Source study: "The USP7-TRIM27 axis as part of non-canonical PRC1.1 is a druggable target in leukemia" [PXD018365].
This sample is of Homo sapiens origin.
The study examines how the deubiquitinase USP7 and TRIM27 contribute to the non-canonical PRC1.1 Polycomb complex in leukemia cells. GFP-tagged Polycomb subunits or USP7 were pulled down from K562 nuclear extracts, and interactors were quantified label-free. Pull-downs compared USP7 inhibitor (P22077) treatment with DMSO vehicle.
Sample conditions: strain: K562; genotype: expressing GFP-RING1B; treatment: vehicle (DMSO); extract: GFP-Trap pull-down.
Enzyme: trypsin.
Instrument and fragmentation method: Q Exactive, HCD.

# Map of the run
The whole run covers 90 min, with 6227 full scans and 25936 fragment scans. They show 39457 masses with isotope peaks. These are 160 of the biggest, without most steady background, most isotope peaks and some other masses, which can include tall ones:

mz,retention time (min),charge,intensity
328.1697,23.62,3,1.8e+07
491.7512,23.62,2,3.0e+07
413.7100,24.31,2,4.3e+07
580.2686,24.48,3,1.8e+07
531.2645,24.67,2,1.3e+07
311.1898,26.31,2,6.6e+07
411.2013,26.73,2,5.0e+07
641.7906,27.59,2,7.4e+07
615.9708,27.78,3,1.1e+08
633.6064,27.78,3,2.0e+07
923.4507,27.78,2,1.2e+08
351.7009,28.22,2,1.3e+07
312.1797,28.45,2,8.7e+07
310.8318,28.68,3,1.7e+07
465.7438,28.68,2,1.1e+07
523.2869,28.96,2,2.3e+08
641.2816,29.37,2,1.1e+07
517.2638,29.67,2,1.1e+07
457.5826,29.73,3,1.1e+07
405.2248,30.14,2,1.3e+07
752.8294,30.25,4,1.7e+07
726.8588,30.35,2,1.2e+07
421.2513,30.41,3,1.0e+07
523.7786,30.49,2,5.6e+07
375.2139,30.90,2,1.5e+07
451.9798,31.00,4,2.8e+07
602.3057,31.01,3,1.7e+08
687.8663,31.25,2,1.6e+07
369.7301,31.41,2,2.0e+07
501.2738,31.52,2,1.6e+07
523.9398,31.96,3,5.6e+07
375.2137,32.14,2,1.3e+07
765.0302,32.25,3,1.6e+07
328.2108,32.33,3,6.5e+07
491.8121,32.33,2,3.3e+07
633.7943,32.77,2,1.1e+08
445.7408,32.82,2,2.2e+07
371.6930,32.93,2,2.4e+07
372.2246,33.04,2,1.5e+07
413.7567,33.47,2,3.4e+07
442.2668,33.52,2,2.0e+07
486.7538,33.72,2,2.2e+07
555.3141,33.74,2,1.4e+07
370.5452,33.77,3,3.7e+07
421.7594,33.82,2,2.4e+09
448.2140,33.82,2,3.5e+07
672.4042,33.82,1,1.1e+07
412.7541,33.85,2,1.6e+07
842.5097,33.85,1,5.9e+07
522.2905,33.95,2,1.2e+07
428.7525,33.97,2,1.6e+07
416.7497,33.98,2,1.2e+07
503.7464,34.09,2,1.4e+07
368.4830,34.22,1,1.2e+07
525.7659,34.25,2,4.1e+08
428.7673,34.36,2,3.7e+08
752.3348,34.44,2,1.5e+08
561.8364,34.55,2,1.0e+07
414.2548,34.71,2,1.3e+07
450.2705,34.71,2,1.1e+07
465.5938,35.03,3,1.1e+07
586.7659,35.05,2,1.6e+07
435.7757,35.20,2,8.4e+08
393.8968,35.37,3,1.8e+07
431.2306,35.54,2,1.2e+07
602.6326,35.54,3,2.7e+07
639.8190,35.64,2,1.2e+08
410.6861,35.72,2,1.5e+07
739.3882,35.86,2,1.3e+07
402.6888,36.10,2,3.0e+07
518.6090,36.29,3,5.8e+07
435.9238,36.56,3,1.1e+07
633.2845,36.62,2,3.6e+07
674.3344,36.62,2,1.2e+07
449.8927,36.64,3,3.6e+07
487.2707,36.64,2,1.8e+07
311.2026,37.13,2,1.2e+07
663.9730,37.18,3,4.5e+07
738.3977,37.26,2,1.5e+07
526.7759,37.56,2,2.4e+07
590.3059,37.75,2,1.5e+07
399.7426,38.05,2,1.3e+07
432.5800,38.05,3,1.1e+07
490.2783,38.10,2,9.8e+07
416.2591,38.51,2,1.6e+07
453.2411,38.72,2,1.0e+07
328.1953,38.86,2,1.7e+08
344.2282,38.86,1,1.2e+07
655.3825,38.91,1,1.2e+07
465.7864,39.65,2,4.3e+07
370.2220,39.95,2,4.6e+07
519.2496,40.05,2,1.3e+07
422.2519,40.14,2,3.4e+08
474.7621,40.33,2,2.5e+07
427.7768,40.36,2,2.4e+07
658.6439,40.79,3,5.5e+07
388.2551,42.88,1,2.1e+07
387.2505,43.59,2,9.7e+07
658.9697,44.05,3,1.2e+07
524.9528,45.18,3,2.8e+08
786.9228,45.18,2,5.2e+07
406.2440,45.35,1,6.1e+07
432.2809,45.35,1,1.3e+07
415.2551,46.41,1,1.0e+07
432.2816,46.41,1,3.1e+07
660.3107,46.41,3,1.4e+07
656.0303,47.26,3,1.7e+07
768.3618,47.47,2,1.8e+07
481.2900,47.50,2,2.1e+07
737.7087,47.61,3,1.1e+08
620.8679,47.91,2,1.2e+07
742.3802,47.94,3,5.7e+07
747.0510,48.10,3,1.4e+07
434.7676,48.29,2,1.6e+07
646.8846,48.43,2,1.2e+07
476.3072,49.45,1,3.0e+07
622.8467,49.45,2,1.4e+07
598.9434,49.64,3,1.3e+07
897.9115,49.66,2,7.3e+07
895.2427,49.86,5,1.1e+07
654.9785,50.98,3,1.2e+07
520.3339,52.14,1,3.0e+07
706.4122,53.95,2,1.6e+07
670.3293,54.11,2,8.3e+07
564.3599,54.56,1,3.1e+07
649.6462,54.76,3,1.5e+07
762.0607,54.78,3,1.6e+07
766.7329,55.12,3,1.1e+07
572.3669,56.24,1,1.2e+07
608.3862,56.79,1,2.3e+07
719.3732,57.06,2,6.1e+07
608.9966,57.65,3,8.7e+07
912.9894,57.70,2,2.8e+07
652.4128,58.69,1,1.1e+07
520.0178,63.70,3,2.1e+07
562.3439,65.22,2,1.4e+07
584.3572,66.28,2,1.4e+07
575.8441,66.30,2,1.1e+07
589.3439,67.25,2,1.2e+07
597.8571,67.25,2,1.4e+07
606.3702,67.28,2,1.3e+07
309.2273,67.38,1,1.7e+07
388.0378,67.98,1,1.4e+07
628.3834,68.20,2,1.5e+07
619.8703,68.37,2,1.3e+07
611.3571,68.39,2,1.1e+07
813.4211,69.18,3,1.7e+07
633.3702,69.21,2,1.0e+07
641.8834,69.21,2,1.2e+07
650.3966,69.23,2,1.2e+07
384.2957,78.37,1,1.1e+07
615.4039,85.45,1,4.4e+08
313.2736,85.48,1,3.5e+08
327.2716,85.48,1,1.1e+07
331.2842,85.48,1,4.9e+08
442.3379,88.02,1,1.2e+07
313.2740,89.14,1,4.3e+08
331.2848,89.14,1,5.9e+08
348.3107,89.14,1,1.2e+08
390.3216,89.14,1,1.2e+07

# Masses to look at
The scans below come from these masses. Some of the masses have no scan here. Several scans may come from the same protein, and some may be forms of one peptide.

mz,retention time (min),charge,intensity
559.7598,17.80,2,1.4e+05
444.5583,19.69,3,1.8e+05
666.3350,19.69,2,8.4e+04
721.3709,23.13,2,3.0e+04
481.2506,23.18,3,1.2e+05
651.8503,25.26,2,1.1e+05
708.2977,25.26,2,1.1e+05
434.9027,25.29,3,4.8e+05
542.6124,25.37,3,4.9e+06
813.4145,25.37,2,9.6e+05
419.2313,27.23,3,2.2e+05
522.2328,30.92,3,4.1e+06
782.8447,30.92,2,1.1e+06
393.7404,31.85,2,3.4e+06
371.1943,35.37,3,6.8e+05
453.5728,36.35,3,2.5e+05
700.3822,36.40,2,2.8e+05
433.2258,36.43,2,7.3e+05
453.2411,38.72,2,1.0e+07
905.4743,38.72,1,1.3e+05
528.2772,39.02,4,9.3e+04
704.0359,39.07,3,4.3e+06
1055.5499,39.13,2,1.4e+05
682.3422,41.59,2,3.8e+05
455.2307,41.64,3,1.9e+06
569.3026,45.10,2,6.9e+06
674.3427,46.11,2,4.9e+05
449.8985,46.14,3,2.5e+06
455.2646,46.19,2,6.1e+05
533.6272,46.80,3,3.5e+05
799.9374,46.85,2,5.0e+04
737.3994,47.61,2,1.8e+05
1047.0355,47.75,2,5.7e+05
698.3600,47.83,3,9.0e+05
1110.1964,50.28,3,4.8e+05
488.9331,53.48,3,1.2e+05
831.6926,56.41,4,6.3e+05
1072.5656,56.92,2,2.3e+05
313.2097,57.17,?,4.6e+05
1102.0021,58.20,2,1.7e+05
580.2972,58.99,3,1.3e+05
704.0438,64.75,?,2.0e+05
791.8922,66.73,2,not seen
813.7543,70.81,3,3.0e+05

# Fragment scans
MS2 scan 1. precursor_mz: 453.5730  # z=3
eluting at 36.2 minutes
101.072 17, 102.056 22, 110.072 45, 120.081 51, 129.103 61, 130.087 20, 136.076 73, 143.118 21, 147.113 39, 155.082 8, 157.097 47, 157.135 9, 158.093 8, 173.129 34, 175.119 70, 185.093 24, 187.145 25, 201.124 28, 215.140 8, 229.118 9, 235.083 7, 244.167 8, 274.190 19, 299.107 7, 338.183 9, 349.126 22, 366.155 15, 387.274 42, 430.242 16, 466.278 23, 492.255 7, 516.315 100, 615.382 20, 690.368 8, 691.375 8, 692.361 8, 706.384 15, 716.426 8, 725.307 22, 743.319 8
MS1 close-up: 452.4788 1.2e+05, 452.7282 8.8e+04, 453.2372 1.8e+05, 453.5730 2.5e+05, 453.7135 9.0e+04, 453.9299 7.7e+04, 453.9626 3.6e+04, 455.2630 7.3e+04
Annotated peaks:
y1 +R	175.119
y2 +V	274.190
y3 +L	387.274
y4 +E	516.315
y5 +V	615.382
y6 +T	716.426
b2 +SP	185.093
b8	743.319
y1-NH3	158.093
b8-H2O	725.307
a2	157.097
Imm-E	102.056
Best hit: SPPGSSETVELVR picked at isotope +1
Confidence: near certain, 99%
Could also be: none close
From: BCL-6 corepressor-like protein 1 (BCORL1, Q5H9F3)

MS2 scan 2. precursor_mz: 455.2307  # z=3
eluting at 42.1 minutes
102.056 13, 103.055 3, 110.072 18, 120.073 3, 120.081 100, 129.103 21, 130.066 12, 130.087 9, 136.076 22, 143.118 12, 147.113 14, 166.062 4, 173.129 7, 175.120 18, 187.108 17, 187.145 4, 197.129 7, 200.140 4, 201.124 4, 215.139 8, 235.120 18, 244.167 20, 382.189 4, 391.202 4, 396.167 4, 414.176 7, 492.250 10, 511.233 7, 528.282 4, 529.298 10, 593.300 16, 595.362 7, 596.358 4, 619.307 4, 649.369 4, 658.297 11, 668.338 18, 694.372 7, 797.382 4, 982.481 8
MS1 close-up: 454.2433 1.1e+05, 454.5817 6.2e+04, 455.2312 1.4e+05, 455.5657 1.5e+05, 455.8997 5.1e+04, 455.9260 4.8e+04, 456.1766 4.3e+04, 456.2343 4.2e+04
Annotated peaks:
y1 +K	147.113
y2 +P	244.167
y3 +M[Oxidation]	391.202
y4 +T	492.250
y5 +T	593.300
y8 +FEI	982.481
b3 +FPH	382.189
b5 +FE	658.297
y1-H2O	129.103
y1-NH3	130.087
y5-CH4SO	529.298
internal IT-CO	187.145
internal IT-H2O	197.129
internal IT	215.139
internal PH	235.120
internal HFE-H2O	396.167
internal HFE	414.176
internal PHFE	511.233
Imm-E	102.056
Imm-H	110.072
Imm-F	120.081
Best hit: FPHFEITTM[Oxidation]PK
Confidence: near certain, 99%
Could also be: none close
From: BCL-6 corepressor-like protein 1 (BCORL1, Q5H9F3)

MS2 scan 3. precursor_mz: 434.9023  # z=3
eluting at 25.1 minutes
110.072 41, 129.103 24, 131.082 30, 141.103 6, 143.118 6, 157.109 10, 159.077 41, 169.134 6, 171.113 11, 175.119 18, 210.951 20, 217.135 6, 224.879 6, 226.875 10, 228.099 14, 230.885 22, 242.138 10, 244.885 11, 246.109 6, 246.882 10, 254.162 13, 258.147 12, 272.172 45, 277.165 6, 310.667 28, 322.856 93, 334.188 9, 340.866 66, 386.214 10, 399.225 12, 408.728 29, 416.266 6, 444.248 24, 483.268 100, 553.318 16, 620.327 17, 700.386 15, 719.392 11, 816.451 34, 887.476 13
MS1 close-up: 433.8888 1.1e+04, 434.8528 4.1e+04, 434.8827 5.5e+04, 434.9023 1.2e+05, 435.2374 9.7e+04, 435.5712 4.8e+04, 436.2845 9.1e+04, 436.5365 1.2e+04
Annotated peaks:
y1 +R	175.119
y3 +PN	386.214
y4 +P	483.268
y4 2+	242.138
y5 +H	620.327
y5 2+	310.667
y6 +V	719.392
y7 +P	816.451
y7 2+	408.728
y8 +A	887.476
y8 2+	444.248
b2 +TG	159.077
b3 +S	246.109
y1-H2O	157.109
b3-H2O	228.099
a2	131.082
internal AV-CO	143.118
internal AV	171.113
internal SAV	258.147
internal PVH	334.188
Imm-H	110.072
Best hit: TGSAVAPVHPPNR
Confidence: near certain, 99%
Could also be: none close
From: Proline-, glutamic acid- and leucine-rich protein 1 (PELP1, Q8IZL8)

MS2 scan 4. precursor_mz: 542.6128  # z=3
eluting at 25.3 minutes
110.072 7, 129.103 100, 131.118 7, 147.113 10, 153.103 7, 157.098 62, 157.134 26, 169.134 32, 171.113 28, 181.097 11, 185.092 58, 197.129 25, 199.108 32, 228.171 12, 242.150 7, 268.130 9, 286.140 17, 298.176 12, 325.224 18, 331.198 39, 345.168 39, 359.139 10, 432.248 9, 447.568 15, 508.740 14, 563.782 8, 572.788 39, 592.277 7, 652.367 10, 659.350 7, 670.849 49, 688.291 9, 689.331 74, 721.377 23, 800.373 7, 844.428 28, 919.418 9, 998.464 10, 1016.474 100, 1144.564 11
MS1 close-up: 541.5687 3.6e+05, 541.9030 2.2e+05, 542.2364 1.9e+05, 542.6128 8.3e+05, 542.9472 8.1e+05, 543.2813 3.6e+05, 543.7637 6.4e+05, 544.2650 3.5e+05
Annotated peaks:
y1 +K	147.113
y3 +PS	331.198
y4 +T	432.248
y5 +C[Carbamidomethyl]	592.277
y6 +P	689.331
y6 2+	345.168
y8 +TE	919.418
y9 +P	1016.474
y9 2+	508.740
y10 +K	1144.564
y10 2+	572.788
y12 2+ +PV	670.849
y12 3+	447.568
y13 2+ +T	721.377
b2 +SP	185.092
b3 +T	286.140
y1-H2O	129.103
y9-H2O	998.464
y10-H2O 2+	563.782
b3-H2O	268.130
a2	157.098
internal PV-CO	169.134
internal PT-CO	171.113
internal PT-H2O	181.097
internal PV	197.129
internal PT	199.108
internal VK	228.171
internal TPV	298.176
internal PVK	325.224
internal PC[Carbamidomethyl]T	359.139
internal PVKPTE	652.367
Best hit: SPTPVKPTEPC[Carbamidomethyl]TPSK
Confidence: near certain, 99%
Could also be: none close
From: BCL-6 corepressor-like protein 1 (BCORL1, Q5H9F3)

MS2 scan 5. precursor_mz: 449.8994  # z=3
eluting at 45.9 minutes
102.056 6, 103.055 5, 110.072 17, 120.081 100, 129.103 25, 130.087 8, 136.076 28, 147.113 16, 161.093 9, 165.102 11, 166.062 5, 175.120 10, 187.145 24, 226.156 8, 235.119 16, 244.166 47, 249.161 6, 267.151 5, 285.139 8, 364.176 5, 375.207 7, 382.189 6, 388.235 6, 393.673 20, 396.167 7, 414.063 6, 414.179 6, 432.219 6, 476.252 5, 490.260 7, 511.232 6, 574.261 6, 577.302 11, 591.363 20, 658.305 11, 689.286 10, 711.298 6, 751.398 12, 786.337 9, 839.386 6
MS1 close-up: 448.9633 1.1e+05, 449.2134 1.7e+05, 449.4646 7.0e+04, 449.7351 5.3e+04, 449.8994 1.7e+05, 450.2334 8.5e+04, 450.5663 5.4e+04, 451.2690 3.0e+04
Compared with scan 2, this peptide measures about 15.99 Da lighter. Recurring here: that scan's b3, b5, y1 and y2. Shifted by that mass: scan 2's y3 to 375.207, y4 to 476.252, y5 to 577.302.
Annotated peaks:
y1 +K	147.113
y2 +P	244.166
y3 +M	375.207
y4 +T	476.252
y5 +T	577.302
b3 +FPH	382.189
b5 +FE	658.305
y1-H2O	129.103
y1-NH3	130.087
y2-H2O	226.156
b3-H2O	364.176
internal PH	235.119
internal HFE-H2O	396.167
internal HFE	414.179
internal PHFE	511.232
Imm-E	102.056
Imm-H	110.072
Imm-F	120.081
Best hit: FPHFEITTMPK
Confidence: near certain, 99%
Could also be: none close
From: BCL-6 corepressor-like protein 1 (BCORL1, Q5H9F3)

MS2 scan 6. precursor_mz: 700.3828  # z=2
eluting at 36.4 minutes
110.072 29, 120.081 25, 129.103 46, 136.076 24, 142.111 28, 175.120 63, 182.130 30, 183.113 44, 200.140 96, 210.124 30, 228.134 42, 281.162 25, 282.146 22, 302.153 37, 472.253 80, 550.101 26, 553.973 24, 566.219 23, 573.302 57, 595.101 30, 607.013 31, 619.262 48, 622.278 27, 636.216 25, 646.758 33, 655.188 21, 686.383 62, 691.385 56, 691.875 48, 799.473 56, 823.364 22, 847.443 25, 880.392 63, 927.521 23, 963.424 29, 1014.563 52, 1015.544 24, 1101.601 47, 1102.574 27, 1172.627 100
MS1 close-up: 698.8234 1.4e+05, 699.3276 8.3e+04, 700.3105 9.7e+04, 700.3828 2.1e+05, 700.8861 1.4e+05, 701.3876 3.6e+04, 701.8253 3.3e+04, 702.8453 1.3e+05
Annotated peaks:
y1 +R	175.120
y4 +PAE	472.253
y5 +T	573.302
y6 +L	686.383
y7 +L	799.473
y8 +Q	927.521
y9 +S	1014.563
y10 +S	1101.601
y11 +A	1172.627
b2 +QV	228.134
b2-H2O	210.124
b3-H2O	281.162
b3-NH3	282.146
a2	200.140
precursor-H2O 2+	691.385
precursor-NH3 2+	691.875
Best hit: QVASSQLLTPAER
Confidence: near certain, 99%
Could also be: none close
From: BCL-6 corepressor-like protein 1 (BCORL1, Q5H9F3)

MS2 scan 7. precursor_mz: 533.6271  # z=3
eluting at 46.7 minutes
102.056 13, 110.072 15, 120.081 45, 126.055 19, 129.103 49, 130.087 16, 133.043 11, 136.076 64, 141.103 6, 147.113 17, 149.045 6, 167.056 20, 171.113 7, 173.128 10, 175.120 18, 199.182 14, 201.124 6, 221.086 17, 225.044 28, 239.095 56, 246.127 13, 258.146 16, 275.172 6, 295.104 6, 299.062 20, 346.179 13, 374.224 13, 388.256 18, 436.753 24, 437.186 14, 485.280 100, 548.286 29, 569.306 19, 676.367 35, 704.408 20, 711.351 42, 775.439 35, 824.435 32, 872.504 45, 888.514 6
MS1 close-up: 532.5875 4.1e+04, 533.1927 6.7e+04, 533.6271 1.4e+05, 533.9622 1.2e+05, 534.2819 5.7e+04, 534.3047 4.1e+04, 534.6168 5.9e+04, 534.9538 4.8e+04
Annotated peaks:
y1 +K	147.113
y2 +Q	275.172
y3 +L	388.256
y4 +C[Carbamidomethyl]	548.286
y5 +Y	711.351
y6 +L	824.435
y9 2+ +DVV	569.306
b2 +LG	171.113
b6	676.367
b7 +V	775.439
b8 +L	888.514
y1-H2O	129.103
y1-NH3	130.087
y2-NH3	258.146
internal LYC[Carbamidomethyl]	437.186
Imm-C(cam)	133.043
Imm-Y	136.076
Best hit: LGYKDVVLYC[Carbamidomethyl]LQK
Confidence: near certain, 99%
Could also be: none close
From: BCL-6 corepressor-like protein 1 (BCORL1, Q5H9F3)

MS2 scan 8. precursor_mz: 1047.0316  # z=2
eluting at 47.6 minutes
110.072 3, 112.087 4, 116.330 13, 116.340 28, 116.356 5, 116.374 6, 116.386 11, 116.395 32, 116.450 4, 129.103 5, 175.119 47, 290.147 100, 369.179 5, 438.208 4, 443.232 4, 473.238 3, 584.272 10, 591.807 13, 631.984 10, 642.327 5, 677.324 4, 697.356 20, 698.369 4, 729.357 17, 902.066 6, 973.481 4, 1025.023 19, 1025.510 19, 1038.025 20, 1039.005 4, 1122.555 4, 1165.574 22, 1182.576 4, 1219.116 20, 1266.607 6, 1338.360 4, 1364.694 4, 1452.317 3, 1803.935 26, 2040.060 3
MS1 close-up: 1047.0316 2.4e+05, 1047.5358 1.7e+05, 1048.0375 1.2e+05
Annotated peaks:
y1 +R	175.119
y2 +D	290.147
y7	729.357
y11	1182.576
y11 2+	591.807
y12 2+ +T	642.327
b4	369.179
b6 +SQ	584.272
b7 +L	697.356
b18	1803.935
y11-NH3	1165.574
y12-NH3	1266.607
b5-H2O	438.208
precursor-H2O 2+	1038.025
Imm-R-NH3	112.087
Best hit: [Gln->pyro-Glu]-QVASSQLLTPAERPGGLDDR
Confidence: very likely, 90%
Could also be: none close
From: BCL-6 corepressor-like protein 1 (BCORL1, Q5H9F3)

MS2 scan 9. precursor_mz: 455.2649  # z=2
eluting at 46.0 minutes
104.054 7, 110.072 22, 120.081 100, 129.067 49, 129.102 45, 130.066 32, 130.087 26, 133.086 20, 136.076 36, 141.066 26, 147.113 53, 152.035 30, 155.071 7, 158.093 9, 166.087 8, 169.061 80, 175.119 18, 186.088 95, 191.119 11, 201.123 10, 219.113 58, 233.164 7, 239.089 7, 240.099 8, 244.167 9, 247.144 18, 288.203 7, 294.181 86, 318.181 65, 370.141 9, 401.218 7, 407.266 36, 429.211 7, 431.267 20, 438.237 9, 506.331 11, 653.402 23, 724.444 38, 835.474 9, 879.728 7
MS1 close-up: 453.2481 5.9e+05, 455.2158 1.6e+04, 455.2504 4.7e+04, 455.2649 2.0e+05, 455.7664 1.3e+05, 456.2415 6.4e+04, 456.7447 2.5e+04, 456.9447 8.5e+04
Annotated peaks:
y1 +K	147.113
y2 +F	294.181
y3 +I	407.266
y4 +V	506.331
y5 +F	653.402
y6 +A	724.444
b2 +GQ	186.088
y1-H2O	129.102
y1-NH3	130.087
y7-NH3	835.474
b2-NH3	169.061
b3-NH3	240.099
a2	158.093
internal AF-CO	191.119
internal AF	219.113
internal FV	247.144
internal AFV	318.181
internal AFVI	431.267
Imm-F	120.081
Best hit: GQAFVIFK
Confidence: near certain, 99%
Could also be: none close
From: U1 small nuclear ribonucleoprotein A (SNRPA, P09012) (or a close relative)

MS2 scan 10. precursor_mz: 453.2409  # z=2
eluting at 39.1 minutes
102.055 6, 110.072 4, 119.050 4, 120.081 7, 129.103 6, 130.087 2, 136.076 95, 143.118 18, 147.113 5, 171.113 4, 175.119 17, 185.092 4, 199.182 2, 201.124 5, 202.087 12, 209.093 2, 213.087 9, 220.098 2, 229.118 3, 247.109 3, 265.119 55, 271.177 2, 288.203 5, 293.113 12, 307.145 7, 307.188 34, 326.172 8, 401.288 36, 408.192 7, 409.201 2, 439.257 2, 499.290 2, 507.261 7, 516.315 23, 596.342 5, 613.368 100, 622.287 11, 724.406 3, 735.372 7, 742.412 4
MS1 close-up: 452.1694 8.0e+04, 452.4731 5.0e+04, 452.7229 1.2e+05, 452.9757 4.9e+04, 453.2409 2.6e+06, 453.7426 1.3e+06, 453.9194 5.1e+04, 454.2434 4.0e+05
Annotated peaks:
y1 +R	175.119
y2 +L	288.203
y3 +L	401.288
y4 +D	516.315
y5 +P	613.368
y5 2+	307.188
y6 +E	742.412
b2 +YE	293.113
y2-NH3	271.177
y4-NH3	499.290
y5-NH3	596.342
y6-H2O	724.406
a2	265.119
internal PD-CO	185.092
internal DL-CO	201.124
internal PD	213.087
internal DL	229.118
internal PDL	326.172
internal PDLL	439.257
Imm-E	102.055
Imm-Y	136.076
Best hit: YEPDLLR
Confidence: near certain, 99%
Could also be: none close
From: BCL-6 corepressor-like protein 1 (BCORL1, Q5H9F3)

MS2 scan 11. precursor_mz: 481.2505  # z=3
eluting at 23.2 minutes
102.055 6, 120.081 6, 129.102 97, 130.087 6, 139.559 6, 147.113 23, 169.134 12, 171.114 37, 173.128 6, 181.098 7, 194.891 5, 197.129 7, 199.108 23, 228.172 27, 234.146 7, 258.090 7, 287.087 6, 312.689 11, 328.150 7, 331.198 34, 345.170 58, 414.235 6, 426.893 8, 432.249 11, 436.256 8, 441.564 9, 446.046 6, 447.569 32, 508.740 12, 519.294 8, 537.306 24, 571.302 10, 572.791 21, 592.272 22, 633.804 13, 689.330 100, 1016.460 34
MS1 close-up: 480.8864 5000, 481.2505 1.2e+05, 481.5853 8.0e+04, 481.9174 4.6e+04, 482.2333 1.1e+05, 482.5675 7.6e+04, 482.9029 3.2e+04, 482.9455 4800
Relative to scan 4, the neutral mass is about 184.09 Da lighter. The peaks in common include that scan's y4, y5, y6, y6 2+, y9, y9 2+, y10 2+ and y12 3+.
Annotated peaks:
y1 +K	147.113
y2 +S	234.146
y3 +P	331.198
y4 +T	432.249
y5 +C[Carbamidomethyl]	592.272
y6 +P	689.330
y6 2+	345.170
y9 +PTE	1016.460
y9 2+	508.740
y10 2+ +K	572.791
y12 3+ +PV	447.569
b2 +TP	199.108
b6 2+	312.689
y1-H2O	129.102
y1-NH3	130.087
y4-H2O	414.235
b2-H2O	181.098
a2	171.114
internal PV-CO	169.134
internal PV	197.129
internal VK	228.172
internal PC[Carbamidomethyl]	258.090
internal PTE	328.150
Imm-E	102.055
Best hit: TPVKPTEPC[Carbamidomethyl]TPSK
Confidence: near certain, 99%
Could also be: none close
From: BCL-6 corepressor-like protein 1 (BCORL1, Q5H9F3)

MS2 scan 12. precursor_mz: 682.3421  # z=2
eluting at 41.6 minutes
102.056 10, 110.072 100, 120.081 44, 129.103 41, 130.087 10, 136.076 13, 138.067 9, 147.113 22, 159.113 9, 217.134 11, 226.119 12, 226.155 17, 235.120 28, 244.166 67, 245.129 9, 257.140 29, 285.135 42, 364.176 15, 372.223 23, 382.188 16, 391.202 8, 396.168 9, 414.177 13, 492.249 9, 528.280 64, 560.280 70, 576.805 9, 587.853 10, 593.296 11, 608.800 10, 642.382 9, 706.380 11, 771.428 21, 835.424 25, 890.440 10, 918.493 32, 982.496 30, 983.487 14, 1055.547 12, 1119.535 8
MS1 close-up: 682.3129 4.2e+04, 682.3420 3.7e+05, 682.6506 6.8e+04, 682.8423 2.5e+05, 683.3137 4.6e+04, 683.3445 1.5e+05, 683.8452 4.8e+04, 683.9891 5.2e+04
The same neutral mass as scan 2, at another charge. The peaks in common include scan 2's b3, y1, y2, y3, y4, y5 and y8.
Annotated peaks:
y1 +K	147.113
y2 +P	244.166
y3 +M[Oxidation]	391.202
y4 +T	492.249
y5 +T	593.296
y6 +I	706.380
y7 +E	835.424
y8 +F	982.496
y9 2+ +H	560.280
y10 2+ +P	608.800
b2 +FP	245.129
b3 +H	382.188
y1-H2O	129.103
y1-NH3	130.087
y2-H2O	226.155
y6-CH4SO	642.382
y7-CH4SO	771.428
y8-CH4SO	918.493
y9-CH4SO	1055.547
y9-CH4SO 2+	528.280
y10-CH4SO 2+	576.805
b3-H2O	364.176
a2	217.134
internal PH	235.120
internal HF-CO	257.140
internal HF	285.135
internal HFE-H2O	396.168
internal HFE	414.177
Imm-E	102.056
Imm-H	110.072
Imm-F	120.081
Best hit: FPHFEITTM[Oxidation]PK
Confidence: near certain, 99%
Could also be: none close
From: BCL-6 corepressor-like protein 1 (BCORL1, Q5H9F3)

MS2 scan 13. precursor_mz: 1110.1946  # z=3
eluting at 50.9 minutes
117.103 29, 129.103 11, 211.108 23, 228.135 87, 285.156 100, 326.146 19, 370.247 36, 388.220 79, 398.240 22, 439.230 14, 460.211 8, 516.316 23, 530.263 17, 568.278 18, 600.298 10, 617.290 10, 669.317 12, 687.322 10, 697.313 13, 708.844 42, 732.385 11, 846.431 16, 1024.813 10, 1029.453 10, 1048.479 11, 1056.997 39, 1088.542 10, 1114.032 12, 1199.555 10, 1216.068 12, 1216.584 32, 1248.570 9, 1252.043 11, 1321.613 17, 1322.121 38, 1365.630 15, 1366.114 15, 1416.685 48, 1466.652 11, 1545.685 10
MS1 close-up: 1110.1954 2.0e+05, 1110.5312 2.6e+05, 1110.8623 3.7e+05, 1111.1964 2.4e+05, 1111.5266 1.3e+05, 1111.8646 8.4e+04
Annotated peaks:
y4	388.220
y5 +K	516.316
y7 +SE	732.385
y8 +N	846.431
y13	1416.685
y13 2+	708.844
y19 2+	1056.997
y24 2+	1321.613
b2 +VQ	228.135
b3 +G	285.156
b4 +I	398.240
b6 +SD	600.298
b7 +S	687.322
b12	1216.584
y1-H2O	129.103
y19-NH3 2+	1048.479
b2-NH3	211.108
b7-H2O	669.317
b12-NH3	1199.555
a4	370.247
internal PNN	326.146
internal LPNN	439.230
internal PN[Deamidated]GFL	530.263
internal PNNLEE	697.313
y24 2+ isotope	1322.121
Best hit: VQGISDSPN[Deamidated]GFLPNNLEEPAC[Carbamidomethyl]LENSEKPSGK
Confidence: toss-up, 40%
Could also be: none close
From: BCL-6 corepressor-like protein 1 (BCORL1, Q5H9F3), if the peptide is right

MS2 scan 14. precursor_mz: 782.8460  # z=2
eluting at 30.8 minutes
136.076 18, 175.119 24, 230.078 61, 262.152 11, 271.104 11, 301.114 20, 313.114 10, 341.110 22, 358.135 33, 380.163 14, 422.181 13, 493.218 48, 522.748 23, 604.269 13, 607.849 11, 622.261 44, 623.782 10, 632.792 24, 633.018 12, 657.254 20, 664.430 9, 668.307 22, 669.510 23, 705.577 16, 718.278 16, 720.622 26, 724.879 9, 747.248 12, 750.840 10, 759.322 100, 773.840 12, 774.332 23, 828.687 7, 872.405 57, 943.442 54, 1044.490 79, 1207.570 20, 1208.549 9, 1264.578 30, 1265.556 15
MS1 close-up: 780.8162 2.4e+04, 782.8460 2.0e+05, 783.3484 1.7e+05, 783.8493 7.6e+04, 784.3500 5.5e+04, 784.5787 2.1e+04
Annotated peaks:
y1 +R	175.119
y2 +S	262.152
y3 +C[Carbamidomethyl]	422.181
y4 +A	493.218
y5 +E	622.261
y6 +H	759.322
y7 +L	872.405
y9 +TA	1044.490
y9 2+	522.748
y11 +GY	1264.578
y11 2+	632.792
y12 2+ +A	668.307
b2 +DN	230.078
b3 +A	301.114
b4 +G	358.135
y11-H2O 2+	623.782
b4-NH3	341.110
precursor-H2O 2+	773.840
precursor-NH3 2+	774.332
Imm-Y	136.076
Best hit: DNAGYTALHEAC[Carbamidomethyl]SR
Confidence: near certain, 99%
Could also be: none close
From: BCL-6 corepressor-like protein 1 (BCORL1, Q5H9F3)

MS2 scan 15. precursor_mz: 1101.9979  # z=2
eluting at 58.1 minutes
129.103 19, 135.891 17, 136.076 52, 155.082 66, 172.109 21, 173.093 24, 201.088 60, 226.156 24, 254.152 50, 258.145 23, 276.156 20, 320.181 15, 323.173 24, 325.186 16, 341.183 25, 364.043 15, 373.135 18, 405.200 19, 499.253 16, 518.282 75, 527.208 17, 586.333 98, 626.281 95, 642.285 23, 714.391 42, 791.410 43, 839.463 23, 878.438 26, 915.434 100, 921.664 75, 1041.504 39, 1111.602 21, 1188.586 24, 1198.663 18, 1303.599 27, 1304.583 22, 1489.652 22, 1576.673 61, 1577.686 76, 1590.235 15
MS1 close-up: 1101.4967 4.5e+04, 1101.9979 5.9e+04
Annotated peaks:
y2 +EK	276.156
y3 +E	405.200
y4 +L	518.282
y7 +SSV	791.410
y8 +S	878.438
y9 +Y	1041.504
y10 +F	1188.586
y11 +D	1303.599
y16 2+	915.434
b2 +AE	201.088
b4 +GD	373.135
b6 +PG	527.208
b7 +V	626.281
y1-H2O	129.103
y2-H2O	258.145
a2	173.093
internal PG	155.082
internal PGV	254.152
internal PGVS	341.183
internal PGVSWD	642.285
Imm-Y	136.076
Best hit: AEGDPGVSWDFYSSSVLEEK picked at isotope +1
Confidence: near certain, 99%
Could also be: none close
From: BCL-6 corepressor-like protein 1 (BCORL1, Q5H9F3)

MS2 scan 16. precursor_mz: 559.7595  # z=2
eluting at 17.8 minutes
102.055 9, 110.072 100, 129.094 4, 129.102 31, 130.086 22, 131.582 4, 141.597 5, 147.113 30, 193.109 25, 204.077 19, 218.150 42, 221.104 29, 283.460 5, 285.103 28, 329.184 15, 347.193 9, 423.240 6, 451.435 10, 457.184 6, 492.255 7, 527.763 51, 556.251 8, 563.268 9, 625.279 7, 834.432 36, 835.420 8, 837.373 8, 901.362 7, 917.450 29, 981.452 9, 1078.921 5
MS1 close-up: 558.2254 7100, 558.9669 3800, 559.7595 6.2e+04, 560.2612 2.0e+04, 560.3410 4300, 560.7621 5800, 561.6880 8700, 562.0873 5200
Annotated peaks:
y1 +K	147.113
y2 +A	218.150
y3 +E	347.193
y5 +SE	563.268
y8 +ATV	834.432
y9 +M[Oxidation]	981.452
b2 +HM[Oxidation]	285.103
b4 +AT	457.184
b5 +V	556.251
b8 +SEE	901.362
y1-H2O	129.102
y1-NH3	130.086
y3-H2O	329.184
b2-CH4SO	221.104
b5-CH4SO	492.255
b6-H2O	625.279
b8-CH4SO	837.373
precursor-CH4SO 2+	527.763
Imm-E	102.055
Imm-H	110.072
Best hit: HM[Oxidation]ATVSEEAK
Confidence: near certain, 99%
Could also be: none close
From: BCL-6 corepressor-like protein 1 (BCORL1, Q5H9F3)

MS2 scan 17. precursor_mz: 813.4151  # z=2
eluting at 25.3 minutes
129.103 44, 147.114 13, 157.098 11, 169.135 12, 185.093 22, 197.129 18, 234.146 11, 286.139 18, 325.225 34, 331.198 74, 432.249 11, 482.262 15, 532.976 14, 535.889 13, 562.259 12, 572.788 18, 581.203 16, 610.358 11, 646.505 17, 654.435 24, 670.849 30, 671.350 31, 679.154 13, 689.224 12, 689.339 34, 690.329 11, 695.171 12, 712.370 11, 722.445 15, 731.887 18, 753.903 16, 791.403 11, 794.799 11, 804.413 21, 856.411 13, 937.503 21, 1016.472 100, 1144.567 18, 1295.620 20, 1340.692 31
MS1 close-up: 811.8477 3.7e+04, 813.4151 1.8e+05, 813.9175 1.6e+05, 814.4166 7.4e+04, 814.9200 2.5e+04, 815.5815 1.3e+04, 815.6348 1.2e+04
The same neutral mass as scan 4, in a different charge state and at about the same time. Recurring here: scan 4's y1, y3, y4, y6, y9, y10, y10 2+ and y12 2+.
Annotated peaks:
y1 +K	147.114
y2 +S	234.146
y3 +P	331.198
y4 +T	432.249
y6 +PC[Carbamidomethyl]	689.339
y9 +PTE	1016.472
y10 +K	1144.567
y10 2+	572.788
y12 +PV	1340.692
y12 2+	670.849
b2 +SP	185.093
b3 +T	286.139
b5 +PV	482.262
b6 +K	610.358
b9 +PTE	937.503
b12 +PC[Carbamidomethyl]T	1295.620
y1-H2O	129.103
y13-H2O 2+	712.370
a2	157.098
precursor-H2O 2+	804.413
internal PV-CO	169.135
internal PV	197.129
internal PVK	325.225
y12 2+ isotope	671.350
Best hit: SPTPVKPTEPC[Carbamidomethyl]TPSK
Confidence: near certain, 99%
Could also be: none close
From: BCL-6 corepressor-like protein 1 (BCORL1, Q5H9F3)

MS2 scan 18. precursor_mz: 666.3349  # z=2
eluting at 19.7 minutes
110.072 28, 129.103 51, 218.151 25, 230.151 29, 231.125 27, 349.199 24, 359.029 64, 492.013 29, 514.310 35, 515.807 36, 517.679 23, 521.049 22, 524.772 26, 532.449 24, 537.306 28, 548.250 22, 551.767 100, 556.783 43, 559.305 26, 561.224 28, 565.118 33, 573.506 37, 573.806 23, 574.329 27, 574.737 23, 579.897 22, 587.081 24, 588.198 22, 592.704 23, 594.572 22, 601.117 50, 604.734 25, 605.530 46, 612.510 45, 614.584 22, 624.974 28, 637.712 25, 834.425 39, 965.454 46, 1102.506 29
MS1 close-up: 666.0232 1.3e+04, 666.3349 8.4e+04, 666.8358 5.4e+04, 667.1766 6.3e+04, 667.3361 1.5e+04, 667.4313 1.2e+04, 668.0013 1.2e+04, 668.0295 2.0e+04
Annotated peaks:
y2 +AK	218.151
y8	834.425
y10 2+ +HM	551.767
b2 +TK	230.151
y1-H2O	129.103
b3-H2O	349.199
Imm-H	110.072
Best hit: TKHMATVSEEAK
Confidence: very likely, 90%
Could also be: none close
From: BCL-6 corepressor-like protein 1 (BCORL1, Q5H9F3)

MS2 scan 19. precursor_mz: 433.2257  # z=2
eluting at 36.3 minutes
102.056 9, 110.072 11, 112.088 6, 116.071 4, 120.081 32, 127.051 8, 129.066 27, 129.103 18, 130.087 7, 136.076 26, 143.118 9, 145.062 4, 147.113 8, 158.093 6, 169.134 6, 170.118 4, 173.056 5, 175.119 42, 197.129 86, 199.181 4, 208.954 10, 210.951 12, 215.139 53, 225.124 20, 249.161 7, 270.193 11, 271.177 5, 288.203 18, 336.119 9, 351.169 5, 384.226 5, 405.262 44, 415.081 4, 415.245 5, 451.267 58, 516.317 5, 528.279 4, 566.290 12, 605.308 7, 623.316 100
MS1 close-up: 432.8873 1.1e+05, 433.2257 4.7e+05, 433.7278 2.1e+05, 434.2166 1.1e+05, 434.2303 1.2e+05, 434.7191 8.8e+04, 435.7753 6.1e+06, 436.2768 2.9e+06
Annotated peaks:
y1 +R	175.119
y2 +I	288.203
y3 +Y	451.267
y4 +D	566.290
y5 +G	623.316
y1-NH3	158.093
y2-H2O	270.193
y2-NH3	271.177
y5-H2O	605.308
b2-H2O	225.124
a1	102.056
a2	215.139
internal GD-CO	145.062
internal GD	173.056
internal GDY	336.119
Imm-R-NH3	112.088
Imm-Y	136.076
Best hit: EIGDYIR
Confidence: near certain, 99%
Could also be: none close
From: H/ACA ribonucleoprotein complex subunit DKC1 (DKC1, O60832)

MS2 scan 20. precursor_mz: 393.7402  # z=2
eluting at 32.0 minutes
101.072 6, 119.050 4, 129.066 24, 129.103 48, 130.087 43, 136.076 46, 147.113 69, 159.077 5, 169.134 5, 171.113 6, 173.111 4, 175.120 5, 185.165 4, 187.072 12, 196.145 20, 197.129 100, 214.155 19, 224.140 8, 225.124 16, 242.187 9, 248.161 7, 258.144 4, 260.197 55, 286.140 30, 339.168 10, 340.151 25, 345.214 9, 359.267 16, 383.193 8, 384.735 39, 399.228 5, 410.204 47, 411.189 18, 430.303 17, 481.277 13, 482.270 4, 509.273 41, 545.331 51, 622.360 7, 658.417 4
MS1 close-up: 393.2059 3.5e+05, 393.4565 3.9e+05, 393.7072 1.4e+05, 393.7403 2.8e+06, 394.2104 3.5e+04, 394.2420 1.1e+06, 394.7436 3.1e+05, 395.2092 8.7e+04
Annotated peaks:
y1 +K	147.113
y2 +I	260.197
y3 +V	359.267
y4 +A	430.303
y5 +D	545.331
y6 +L	658.417
y1-H2O	129.103
y1-NH3	130.087
y2-H2O	242.187
b2-H2O	224.140
b2-NH3	225.124
b3-H2O	339.168
b3-NH3	340.151
b4-H2O	410.204
b4-NH3	411.189
b5-H2O	509.273
b6-H2O	622.360
a1	101.072
a2	214.155
precursor-H2O 2+	384.735
internal DA-CO	159.077
internal AV	171.113
internal DA	187.072
internal DAV	286.140
internal LDAV	399.228
Best hit: QLDAVIK
Confidence: near certain, 99%
Could also be: none close
From: Kinesin-like protein KIF27 (KIF27, Q86VH2)

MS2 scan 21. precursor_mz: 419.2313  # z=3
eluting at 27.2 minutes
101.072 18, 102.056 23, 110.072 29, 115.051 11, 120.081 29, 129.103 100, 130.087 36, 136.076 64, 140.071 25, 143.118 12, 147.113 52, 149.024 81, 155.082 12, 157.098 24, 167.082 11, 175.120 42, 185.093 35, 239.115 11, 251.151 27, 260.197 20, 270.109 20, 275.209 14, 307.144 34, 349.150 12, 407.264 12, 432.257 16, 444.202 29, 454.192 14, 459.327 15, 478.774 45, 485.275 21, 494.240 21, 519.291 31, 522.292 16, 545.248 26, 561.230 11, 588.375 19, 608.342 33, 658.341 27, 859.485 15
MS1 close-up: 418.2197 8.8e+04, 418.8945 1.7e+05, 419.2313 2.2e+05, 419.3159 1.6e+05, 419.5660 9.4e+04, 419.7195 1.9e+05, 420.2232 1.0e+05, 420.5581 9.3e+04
Annotated peaks:
y1 +K	147.113
y2 +C[Carbamidomethyl]	307.144
y3 +H	444.202
y4 +T	545.248
y5 +L	658.341
b5	485.275
y1-H2O	129.103
y1-NH3	130.087
Imm-H	110.072
Best hit: KAVDALLTHC[Carbamidomethyl]K
Confidence: near certain, 99%
Could also be: none close
From: Ribosomal L1 domain-containing protein 1 (RSL1D1, O76021)

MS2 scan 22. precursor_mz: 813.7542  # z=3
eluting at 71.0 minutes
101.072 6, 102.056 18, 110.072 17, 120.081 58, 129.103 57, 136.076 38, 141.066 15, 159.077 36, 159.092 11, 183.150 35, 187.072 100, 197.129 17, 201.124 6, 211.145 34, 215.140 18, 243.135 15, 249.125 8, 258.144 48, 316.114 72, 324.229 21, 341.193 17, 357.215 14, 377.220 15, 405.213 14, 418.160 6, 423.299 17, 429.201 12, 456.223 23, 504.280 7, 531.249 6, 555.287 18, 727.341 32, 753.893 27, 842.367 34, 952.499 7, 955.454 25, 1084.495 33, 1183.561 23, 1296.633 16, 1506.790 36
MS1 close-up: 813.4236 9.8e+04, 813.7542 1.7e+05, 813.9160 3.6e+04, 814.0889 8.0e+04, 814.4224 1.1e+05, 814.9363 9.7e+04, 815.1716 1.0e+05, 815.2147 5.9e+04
Annotated peaks: no ion series assigned
Best hit: not identified

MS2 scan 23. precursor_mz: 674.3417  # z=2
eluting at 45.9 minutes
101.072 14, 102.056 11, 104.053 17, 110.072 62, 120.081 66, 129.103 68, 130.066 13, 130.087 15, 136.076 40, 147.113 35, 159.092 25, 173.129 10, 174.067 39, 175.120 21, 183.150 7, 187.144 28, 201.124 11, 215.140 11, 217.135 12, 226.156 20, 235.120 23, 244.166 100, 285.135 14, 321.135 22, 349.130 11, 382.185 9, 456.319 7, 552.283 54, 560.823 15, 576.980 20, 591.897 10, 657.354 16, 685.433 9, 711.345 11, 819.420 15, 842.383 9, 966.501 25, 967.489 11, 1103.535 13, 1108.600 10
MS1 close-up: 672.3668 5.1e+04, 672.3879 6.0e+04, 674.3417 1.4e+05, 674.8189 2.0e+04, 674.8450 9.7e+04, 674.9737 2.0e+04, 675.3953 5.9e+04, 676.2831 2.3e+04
The same neutral mass as scan 5, in a different charge state and at about the same time. Shared peaks include that scan's b3, y1 and y2.
Annotated peaks:
y1 +K	147.113
y2 +P	244.166
y7	819.420
y8 +F	966.501
y9 +H	1103.535
y9 2+	552.283
b3 +FPH	382.185
y1-H2O	129.103
y1-NH3	130.087
y2-H2O	226.156
a2	217.135
internal IT-CO	187.144
internal IT	215.140
internal PH	235.120
internal HF	285.135
Imm-E	102.056
Imm-M	104.053
Imm-H	110.072
Imm-F	120.081
Best hit: FPHFEITTMPK
Confidence: near certain, 99%
Could also be: none close
From: BCL-6 corepressor-like protein 1 (BCORL1, Q5H9F3)

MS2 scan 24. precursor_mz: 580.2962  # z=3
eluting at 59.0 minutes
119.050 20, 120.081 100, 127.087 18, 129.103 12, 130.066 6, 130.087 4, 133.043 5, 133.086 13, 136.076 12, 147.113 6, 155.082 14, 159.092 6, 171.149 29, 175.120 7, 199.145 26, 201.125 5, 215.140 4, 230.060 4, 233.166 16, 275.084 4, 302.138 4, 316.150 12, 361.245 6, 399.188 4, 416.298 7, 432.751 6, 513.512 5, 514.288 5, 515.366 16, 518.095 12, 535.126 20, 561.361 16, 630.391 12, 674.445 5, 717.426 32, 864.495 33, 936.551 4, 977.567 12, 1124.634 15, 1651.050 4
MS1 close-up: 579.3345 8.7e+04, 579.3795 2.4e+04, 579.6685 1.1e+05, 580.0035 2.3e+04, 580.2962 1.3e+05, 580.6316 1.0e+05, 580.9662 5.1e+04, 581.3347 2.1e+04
Annotated peaks:
y1 +R	175.120
y3 +LK	416.298
y4 +V	515.366
y5 +D	630.391
y6 +S	717.426
y7 +F	864.495
y7 2+	432.751
y8 +L	977.567
y9 +F	1124.634
b2 +GP	155.082
a2	127.087
Imm-F	120.081
Imm-C(cam)	133.043
Imm-W	159.092
Best hit: GPC[Carbamidomethyl]NWFLFSDVLKR
Confidence: near certain, 99%
Could also be: none close
From: BCL-6 corepressor-like protein 1 (BCORL1, Q5H9F3)
Looks chimeric with: VVVTDVTSNFLTVTIK (3+, m/z 579.33): y1 147.113, b2 199.145, y3 361.245, b5 514.288, y5 561.361, y6 674.445

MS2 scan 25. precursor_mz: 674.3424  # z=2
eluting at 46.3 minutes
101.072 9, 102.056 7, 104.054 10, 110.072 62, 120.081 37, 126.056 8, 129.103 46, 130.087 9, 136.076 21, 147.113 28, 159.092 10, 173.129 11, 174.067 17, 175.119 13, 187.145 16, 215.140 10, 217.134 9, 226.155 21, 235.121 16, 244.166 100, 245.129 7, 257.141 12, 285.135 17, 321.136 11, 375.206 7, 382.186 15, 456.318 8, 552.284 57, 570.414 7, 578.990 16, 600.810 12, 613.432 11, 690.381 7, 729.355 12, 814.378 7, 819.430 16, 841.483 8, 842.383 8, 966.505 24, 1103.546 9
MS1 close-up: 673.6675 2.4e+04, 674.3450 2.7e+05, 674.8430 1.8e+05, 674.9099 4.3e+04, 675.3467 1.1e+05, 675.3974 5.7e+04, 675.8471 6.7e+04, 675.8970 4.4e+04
The same precursor as scan 23 and at about the same time. Shared peaks include scan 23's b3, y1, y2, y7, y8, y9 and y9 2+.
Annotated peaks:
y1 +K	147.113
y2 +P	244.166
y3 +M	375.206
y6 +ITT	690.381
y7 +E	819.430
y8 +F	966.505
y9 +H	1103.546
y9 2+	552.284
y10 2+ +P	600.810
b2 +FP	245.129
b3 +H	382.186
y1-H2O	129.103
y1-NH3	130.087
y2-H2O	226.155
a2	217.134
internal IT-CO	187.145
internal IT	215.140
internal PH	235.121
internal HF-CO	257.141
internal HF	285.135
Imm-E	102.056
Imm-M	104.054
Imm-H	110.072
Imm-F	120.081
Best hit: FPHFEITTMPK
Confidence: near certain, 99%
Could also be: none close
From: BCL-6 corepressor-like protein 1 (BCORL1, Q5H9F3)

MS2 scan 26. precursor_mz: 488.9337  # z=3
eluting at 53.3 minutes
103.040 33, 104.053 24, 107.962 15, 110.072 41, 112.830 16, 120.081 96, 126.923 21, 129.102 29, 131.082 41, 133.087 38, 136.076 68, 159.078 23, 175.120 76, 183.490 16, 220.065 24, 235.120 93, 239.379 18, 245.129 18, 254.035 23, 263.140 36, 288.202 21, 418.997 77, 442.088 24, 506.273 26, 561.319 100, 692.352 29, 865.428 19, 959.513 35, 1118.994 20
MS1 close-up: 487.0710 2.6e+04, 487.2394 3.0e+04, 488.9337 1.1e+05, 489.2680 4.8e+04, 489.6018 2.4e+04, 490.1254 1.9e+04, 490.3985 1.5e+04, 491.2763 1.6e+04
Annotated peaks:
y1 +R	175.120
y2 +L	288.202
y4 +C[Carbamidomethyl]L	561.319
y5 +M	692.352
y8 +PGL	959.513
b2 +SA	159.078
b5 +PHL	506.273
a2	131.082
Imm-M	104.053
Imm-H	110.072
Best hit: SAPHLPGLMC[Carbamidomethyl]LLR
Confidence: very likely, 90%
Could also be: none close
From: Proline-, glutamic acid- and leucine-rich protein 1 (PELP1, Q8IZL8)

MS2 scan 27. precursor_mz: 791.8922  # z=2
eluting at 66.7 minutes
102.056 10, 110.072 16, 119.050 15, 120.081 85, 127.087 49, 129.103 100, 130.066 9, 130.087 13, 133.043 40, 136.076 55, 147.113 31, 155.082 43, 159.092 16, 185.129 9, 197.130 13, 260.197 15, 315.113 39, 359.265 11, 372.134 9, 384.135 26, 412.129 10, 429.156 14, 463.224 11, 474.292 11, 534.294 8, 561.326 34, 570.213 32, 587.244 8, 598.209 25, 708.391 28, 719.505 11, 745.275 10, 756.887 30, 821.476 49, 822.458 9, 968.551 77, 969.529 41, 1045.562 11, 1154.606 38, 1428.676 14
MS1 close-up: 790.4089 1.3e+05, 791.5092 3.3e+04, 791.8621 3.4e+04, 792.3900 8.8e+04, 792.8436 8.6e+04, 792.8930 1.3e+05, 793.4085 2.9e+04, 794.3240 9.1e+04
Compared with scan 24, this peptide measures about 156.10 Da lighter. The peaks in common include that scan's b2. Shifted by that mass: that scan's y3 to 260.197 (y2 here), y4 to 359.265 (y3 here), y5 to 474.292 (y4 here), y6 to 561.326 (y5 here), y7 to 708.391 (y6 here).
Annotated peaks:
y1 +K	147.113
y2 +L	260.197
y3 +V	359.265
y4 +D	474.292
y5 +S	561.326
y6 +F	708.391
y7 +L	821.476
y8 +F	968.551
y9 +W	1154.606
y11 +C[Carbamidomethyl]N	1428.676
b2 +GP	155.082
b3 +C[Carbamidomethyl]	315.113
b4 +N	429.156
y1-H2O	129.103
y1-NH3	130.087
b4-NH3	412.129
b5-NH3	598.209
b6-NH3	745.275
a2	127.087
internal PC[Carbamidomethyl]N	372.134
Imm-F	120.081
Imm-C(cam)	133.043
Imm-W	159.092
Best hit: GPC[Carbamidomethyl]NWFLFSDVLK
Confidence: near certain, 99%
Could also be: none close
From: BCL-6 corepressor-like protein 1 (BCORL1, Q5H9F3)

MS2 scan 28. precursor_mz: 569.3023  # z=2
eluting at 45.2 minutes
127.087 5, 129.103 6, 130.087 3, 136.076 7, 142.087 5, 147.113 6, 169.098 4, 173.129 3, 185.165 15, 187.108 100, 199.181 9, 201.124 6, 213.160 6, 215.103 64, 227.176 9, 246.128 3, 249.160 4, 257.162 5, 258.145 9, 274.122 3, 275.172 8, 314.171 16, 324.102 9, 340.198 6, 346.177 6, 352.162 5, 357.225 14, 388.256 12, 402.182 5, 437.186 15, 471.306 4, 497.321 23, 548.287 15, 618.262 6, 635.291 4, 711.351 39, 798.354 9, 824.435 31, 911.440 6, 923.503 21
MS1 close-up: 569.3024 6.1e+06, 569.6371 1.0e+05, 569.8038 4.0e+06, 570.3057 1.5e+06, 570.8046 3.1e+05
Compared with scan 7, the neutral mass is about 461.27 Da lighter. The peaks in common include that scan's y1, y2, y3, y4, y5 and y6. Moved by the same mass: scan 7's b6 to 215.103 (b2 here), b7 to 314.171 (b3 here).
Annotated peaks:
y1 +K	147.113
y2 +Q	275.172
y3 +L	388.256
y4 +C[Carbamidomethyl]	548.287
y5 +Y	711.351
y6 +L	824.435
y7 +V	923.503
b2 +DV	215.103
b3 +V	314.171
y1-H2O	129.103
y1-NH3	130.087
y2-H2O	257.162
y2-NH3	258.145
a2	187.108
internal VL-CO	185.165
internal VL	213.160
internal C[Carbamidomethyl]L-CO	246.128
internal C[Carbamidomethyl]L	274.122
internal YC[Carbamidomethyl]	324.102
internal C[Carbamidomethyl]LQ	402.182
internal LYC[Carbamidomethyl]	437.186
Imm-Y	136.076
Best hit: DVVLYC[Carbamidomethyl]LQK
Confidence: near certain, 99%
Could also be: none close
From: BCL-6 corepressor-like protein 1 (BCORL1, Q5H9F3)

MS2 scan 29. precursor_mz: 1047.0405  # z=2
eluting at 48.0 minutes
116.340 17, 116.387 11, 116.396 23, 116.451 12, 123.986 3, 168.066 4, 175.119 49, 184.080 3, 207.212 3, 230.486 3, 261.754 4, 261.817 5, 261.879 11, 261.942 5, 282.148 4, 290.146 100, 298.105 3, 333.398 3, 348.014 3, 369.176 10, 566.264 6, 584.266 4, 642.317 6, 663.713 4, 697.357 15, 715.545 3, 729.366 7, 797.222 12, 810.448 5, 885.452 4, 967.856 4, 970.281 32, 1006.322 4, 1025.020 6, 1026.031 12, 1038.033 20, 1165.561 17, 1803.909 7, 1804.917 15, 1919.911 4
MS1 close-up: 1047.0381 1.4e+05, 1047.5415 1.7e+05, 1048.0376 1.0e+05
Same precursor as scan 8 and at about the same time. The peaks in common include that scan's b4, b6, b7, b18, y1, y2, y7 and y12 2+.
Annotated peaks:
y1 +R	175.119
y2 +D	290.146
y7	729.366
y8 +R	885.452
y12 2+	642.317
b3 +[Gln->pyro-Glu]-QVA	282.148
b4 +S	369.176
b6 +SQ	584.266
b7 +L	697.357
b8 +L	810.448
b18	1803.909
y11-NH3	1165.561
b6-H2O	566.264
precursor-H2O 2+	1038.033
b18 isotope	1804.917
Best hit: [Gln->pyro-Glu]-QVASSQLLTPAERPGGLDDR
Confidence: very likely, 90%
Could also be: none close
From: BCL-6 corepressor-like protein 1 (BCORL1, Q5H9F3)

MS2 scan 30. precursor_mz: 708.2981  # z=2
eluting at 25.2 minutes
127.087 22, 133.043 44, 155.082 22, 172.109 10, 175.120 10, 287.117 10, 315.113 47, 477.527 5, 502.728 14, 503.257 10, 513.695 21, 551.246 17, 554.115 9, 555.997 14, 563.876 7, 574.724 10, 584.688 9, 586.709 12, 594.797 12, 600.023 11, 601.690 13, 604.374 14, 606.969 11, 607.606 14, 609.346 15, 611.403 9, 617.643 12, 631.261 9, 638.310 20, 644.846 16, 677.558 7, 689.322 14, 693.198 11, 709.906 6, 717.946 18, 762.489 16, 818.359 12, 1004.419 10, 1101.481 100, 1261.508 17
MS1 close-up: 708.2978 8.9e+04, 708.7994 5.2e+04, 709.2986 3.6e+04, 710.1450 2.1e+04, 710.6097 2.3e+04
Annotated peaks:
y1 +R	175.120
y5	503.257
y7 +GE	689.322
y8 +E	818.359
y10 +GE	1004.419
y11 +P	1101.481
y11 2+	551.246
y12 +C[Carbamidomethyl]	1261.508
y12 2+	631.261
b2 +GP	155.082
b3 +C[Carbamidomethyl]	315.113
a2	127.087
a3	287.117
Imm-C(cam)	133.043
Best hit: GPC[Carbamidomethyl]PGEEGEGVGDR
Confidence: near certain, 99%
Could also be: none close
From: Hypermethylated in cancer 2 protein (HIC2, Q96JB3)

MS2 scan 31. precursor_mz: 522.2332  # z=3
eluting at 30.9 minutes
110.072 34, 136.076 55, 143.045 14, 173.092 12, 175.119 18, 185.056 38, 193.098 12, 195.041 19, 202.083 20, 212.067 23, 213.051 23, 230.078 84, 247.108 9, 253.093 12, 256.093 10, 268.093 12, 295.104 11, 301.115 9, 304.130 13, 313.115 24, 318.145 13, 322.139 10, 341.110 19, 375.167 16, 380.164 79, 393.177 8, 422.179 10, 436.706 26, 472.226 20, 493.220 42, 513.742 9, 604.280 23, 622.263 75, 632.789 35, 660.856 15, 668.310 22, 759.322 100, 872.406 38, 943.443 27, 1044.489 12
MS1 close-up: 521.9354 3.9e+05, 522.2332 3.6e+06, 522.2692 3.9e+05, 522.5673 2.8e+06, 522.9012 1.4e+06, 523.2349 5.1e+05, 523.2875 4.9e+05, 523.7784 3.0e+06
The same neutral mass as scan 14, at another charge and at about the same time. Shared peaks include that scan's y3, y4, y5, y6, y7, y9, y11 2+ and y12 2+.
Annotated peaks:
y1 +R	175.119
y3 +C[Carbamidomethyl]S	422.179
y4 +A	493.220
y5 +E	622.263
y6 +H	759.322
y6 2+	380.164
y7 +L	872.406
y7 2+	436.706
y9 +TA	1044.489
y10 2+ +Y	604.280
y11 2+ +G	632.789
y12 2+ +A	668.310
b2 +DN	230.078
b3 +A	301.115
y9-H2O 2+	513.742
b2-H2O	212.067
b2-NH3	213.051
b4-NH3	341.110
a2	202.083
internal TA	173.092
internal GYT-H2O	304.130
internal GYT	322.139
internal AGYT	393.177
Imm-H	110.072
Imm-Y	136.076
Best hit: DNAGYTALHEAC[Carbamidomethyl]SR
Confidence: near certain, 99%
Could also be: none close
From: BCL-6 corepressor-like protein 1 (BCORL1, Q5H9F3)

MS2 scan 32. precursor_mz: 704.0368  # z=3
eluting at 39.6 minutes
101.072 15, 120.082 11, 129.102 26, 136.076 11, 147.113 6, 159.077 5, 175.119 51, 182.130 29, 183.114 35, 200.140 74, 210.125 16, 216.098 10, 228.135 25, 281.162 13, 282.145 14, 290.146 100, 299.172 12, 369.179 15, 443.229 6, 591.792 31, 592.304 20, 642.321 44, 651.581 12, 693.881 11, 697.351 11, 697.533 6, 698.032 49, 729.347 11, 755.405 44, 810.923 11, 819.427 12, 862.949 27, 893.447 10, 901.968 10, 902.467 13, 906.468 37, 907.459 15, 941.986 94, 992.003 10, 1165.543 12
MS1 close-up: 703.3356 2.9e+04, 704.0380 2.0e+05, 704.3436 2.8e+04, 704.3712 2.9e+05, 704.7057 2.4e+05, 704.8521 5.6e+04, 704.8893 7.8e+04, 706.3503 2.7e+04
Compared with scan 29, this peptide measures about 17.02 Da heavier. Recurring here: that scan's y1, y2 and y12 2+. Moved by the same mass: that scan's b3 to 299.172.
Annotated peaks:
y1 +R	175.119
y2 +D	290.146
y7	729.347
y8 2+ +R	443.229
y11 2+ +PAE	591.792
y12 2+ +T	642.321
y14 2+ +LL	755.405
y15 2+ +Q	819.427
y16 2+ +S	862.949
y17 2+ +S	906.468
y18 2+ +A	941.986
b2 +QV	228.135
b3 +A	299.172
y11-NH3	1165.543
y15-NH3 2+	810.923
b2-H2O	210.125
b3-H2O	281.162
b3-NH3	282.145
b4-NH3	369.179
b7-NH3	697.351
b18-H2O 2+	901.968
b18-NH3 2+	902.467
a1	101.072
a2	200.140
precursor-H2O 3+	698.032
internal AS	159.077
internal SQ	216.098
Best hit: QVASSQLLTPAERPGGLDDR
Confidence: near certain, 99%
Could also be: none close
From: BCL-6 corepressor-like protein 1 (BCORL1, Q5H9F3)

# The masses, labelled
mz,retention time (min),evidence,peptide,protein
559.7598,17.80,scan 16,HM[Oxidation]ATVSEEAK,BCORL1
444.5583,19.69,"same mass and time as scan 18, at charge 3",TKHMATVSEEAK,BCORL1
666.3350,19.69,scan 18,TKHMATVSEEAK,BCORL1
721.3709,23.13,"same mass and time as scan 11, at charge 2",TPVKPTEPC[Carbamidomethyl]TPSK,BCORL1
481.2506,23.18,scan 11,TPVKPTEPC[Carbamidomethyl]TPSK,BCORL1
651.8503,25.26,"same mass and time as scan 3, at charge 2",TGSAVAPVHPPNR,PELP1
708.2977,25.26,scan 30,GPC[Carbamidomethyl]PGEEGEGVGDR,HIC2
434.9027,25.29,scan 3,TGSAVAPVHPPNR,PELP1
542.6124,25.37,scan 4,SPTPVKPTEPC[Carbamidomethyl]TPSK,BCORL1
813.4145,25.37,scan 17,SPTPVKPTEPC[Carbamidomethyl]TPSK,BCORL1
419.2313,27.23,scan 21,KAVDALLTHC[Carbamidomethyl]K,RSL1D1
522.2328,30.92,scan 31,DNAGYTALHEAC[Carbamidomethyl]SR,BCORL1
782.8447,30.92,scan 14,DNAGYTALHEAC[Carbamidomethyl]SR,BCORL1
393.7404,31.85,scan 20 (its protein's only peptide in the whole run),QLDAVIK,KIF27 (rests on one peptide)
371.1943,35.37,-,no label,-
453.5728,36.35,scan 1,SPPGSSETVELVR picked at isotope +1,BCORL1
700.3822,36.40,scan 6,QVASSQLLTPAER,BCORL1
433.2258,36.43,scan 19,EIGDYIR,DKC1
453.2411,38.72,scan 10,YEPDLLR,BCORL1
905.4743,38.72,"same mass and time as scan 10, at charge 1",YEPDLLR,BCORL1
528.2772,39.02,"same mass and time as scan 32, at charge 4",QVASSQLLTPAERPGGLDDR,BCORL1
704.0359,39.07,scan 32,QVASSQLLTPAERPGGLDDR,BCORL1
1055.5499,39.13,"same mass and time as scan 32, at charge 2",QVASSQLLTPAERPGGLDDR,BCORL1
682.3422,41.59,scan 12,FPHFEITTM[Oxidation]PK,BCORL1
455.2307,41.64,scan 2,FPHFEITTM[Oxidation]PK,BCORL1
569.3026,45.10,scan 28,DVVLYC[Carbamidomethyl]LQK,BCORL1
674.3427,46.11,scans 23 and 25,FPHFEITTMPK,BCORL1
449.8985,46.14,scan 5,FPHFEITTMPK,BCORL1
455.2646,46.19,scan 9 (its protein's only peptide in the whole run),GQAFVIFK,SNRPA (or a close relative) (rests on one peptide)
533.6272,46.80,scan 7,LGYKDVVLYC[Carbamidomethyl]LQK,BCORL1
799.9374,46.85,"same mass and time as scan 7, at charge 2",LGYKDVVLYC[Carbamidomethyl]LQK,BCORL1
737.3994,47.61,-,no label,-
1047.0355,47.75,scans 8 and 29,[Gln->pyro-Glu]-QVASSQLLTPAERPGGLDDR,BCORL1
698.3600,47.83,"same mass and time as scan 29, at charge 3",[Gln->pyro-Glu]-QVASSQLLTPAERPGGLDDR,BCORL1
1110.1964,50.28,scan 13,VQGISDSPN[Deamidated]GFLPNNLEEPAC[Carbamidomethyl]LENSEKPSGK (only a guess),"BCORL1, if the peptide is right"
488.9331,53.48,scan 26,SAPHLPGLMC[Carbamidomethyl]LLR,PELP1
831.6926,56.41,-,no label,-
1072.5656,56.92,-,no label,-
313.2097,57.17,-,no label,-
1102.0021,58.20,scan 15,AEGDPGVSWDFYSSSVLEEK picked at isotope +1,BCORL1
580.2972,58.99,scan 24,GPC[Carbamidomethyl]NWFLFSDVLKR,BCORL1
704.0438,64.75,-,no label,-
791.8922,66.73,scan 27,GPC[Carbamidomethyl]NWFLFSDVLK,BCORL1
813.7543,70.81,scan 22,no label,-

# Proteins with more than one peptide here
- Scans 1, 2, 4, 5, 6, 7, 8, 10, 11, 12, 14, 15, 16, 17, 18, 23, 24, 25, 27, 28, 29, 31 and 32: 15 peptides of BCL-6 corepressor-like protein 1 (BCORL1, Q5H9F3). These scans cover residues 1424-1435, 1450-1464, 1506-1518, 1527-1540, 1623-1642, 1692-1705, 1717-1727 and 1733-1772 of its 1785 residues. Scan 13 may belong here too.
- Scans 3 and 26: 2 peptides of Proline-, glutamic acid- and leucine-rich protein 1 (PELP1, Q8IZL8). These scans cover residues 49-74 of its 1130 residues.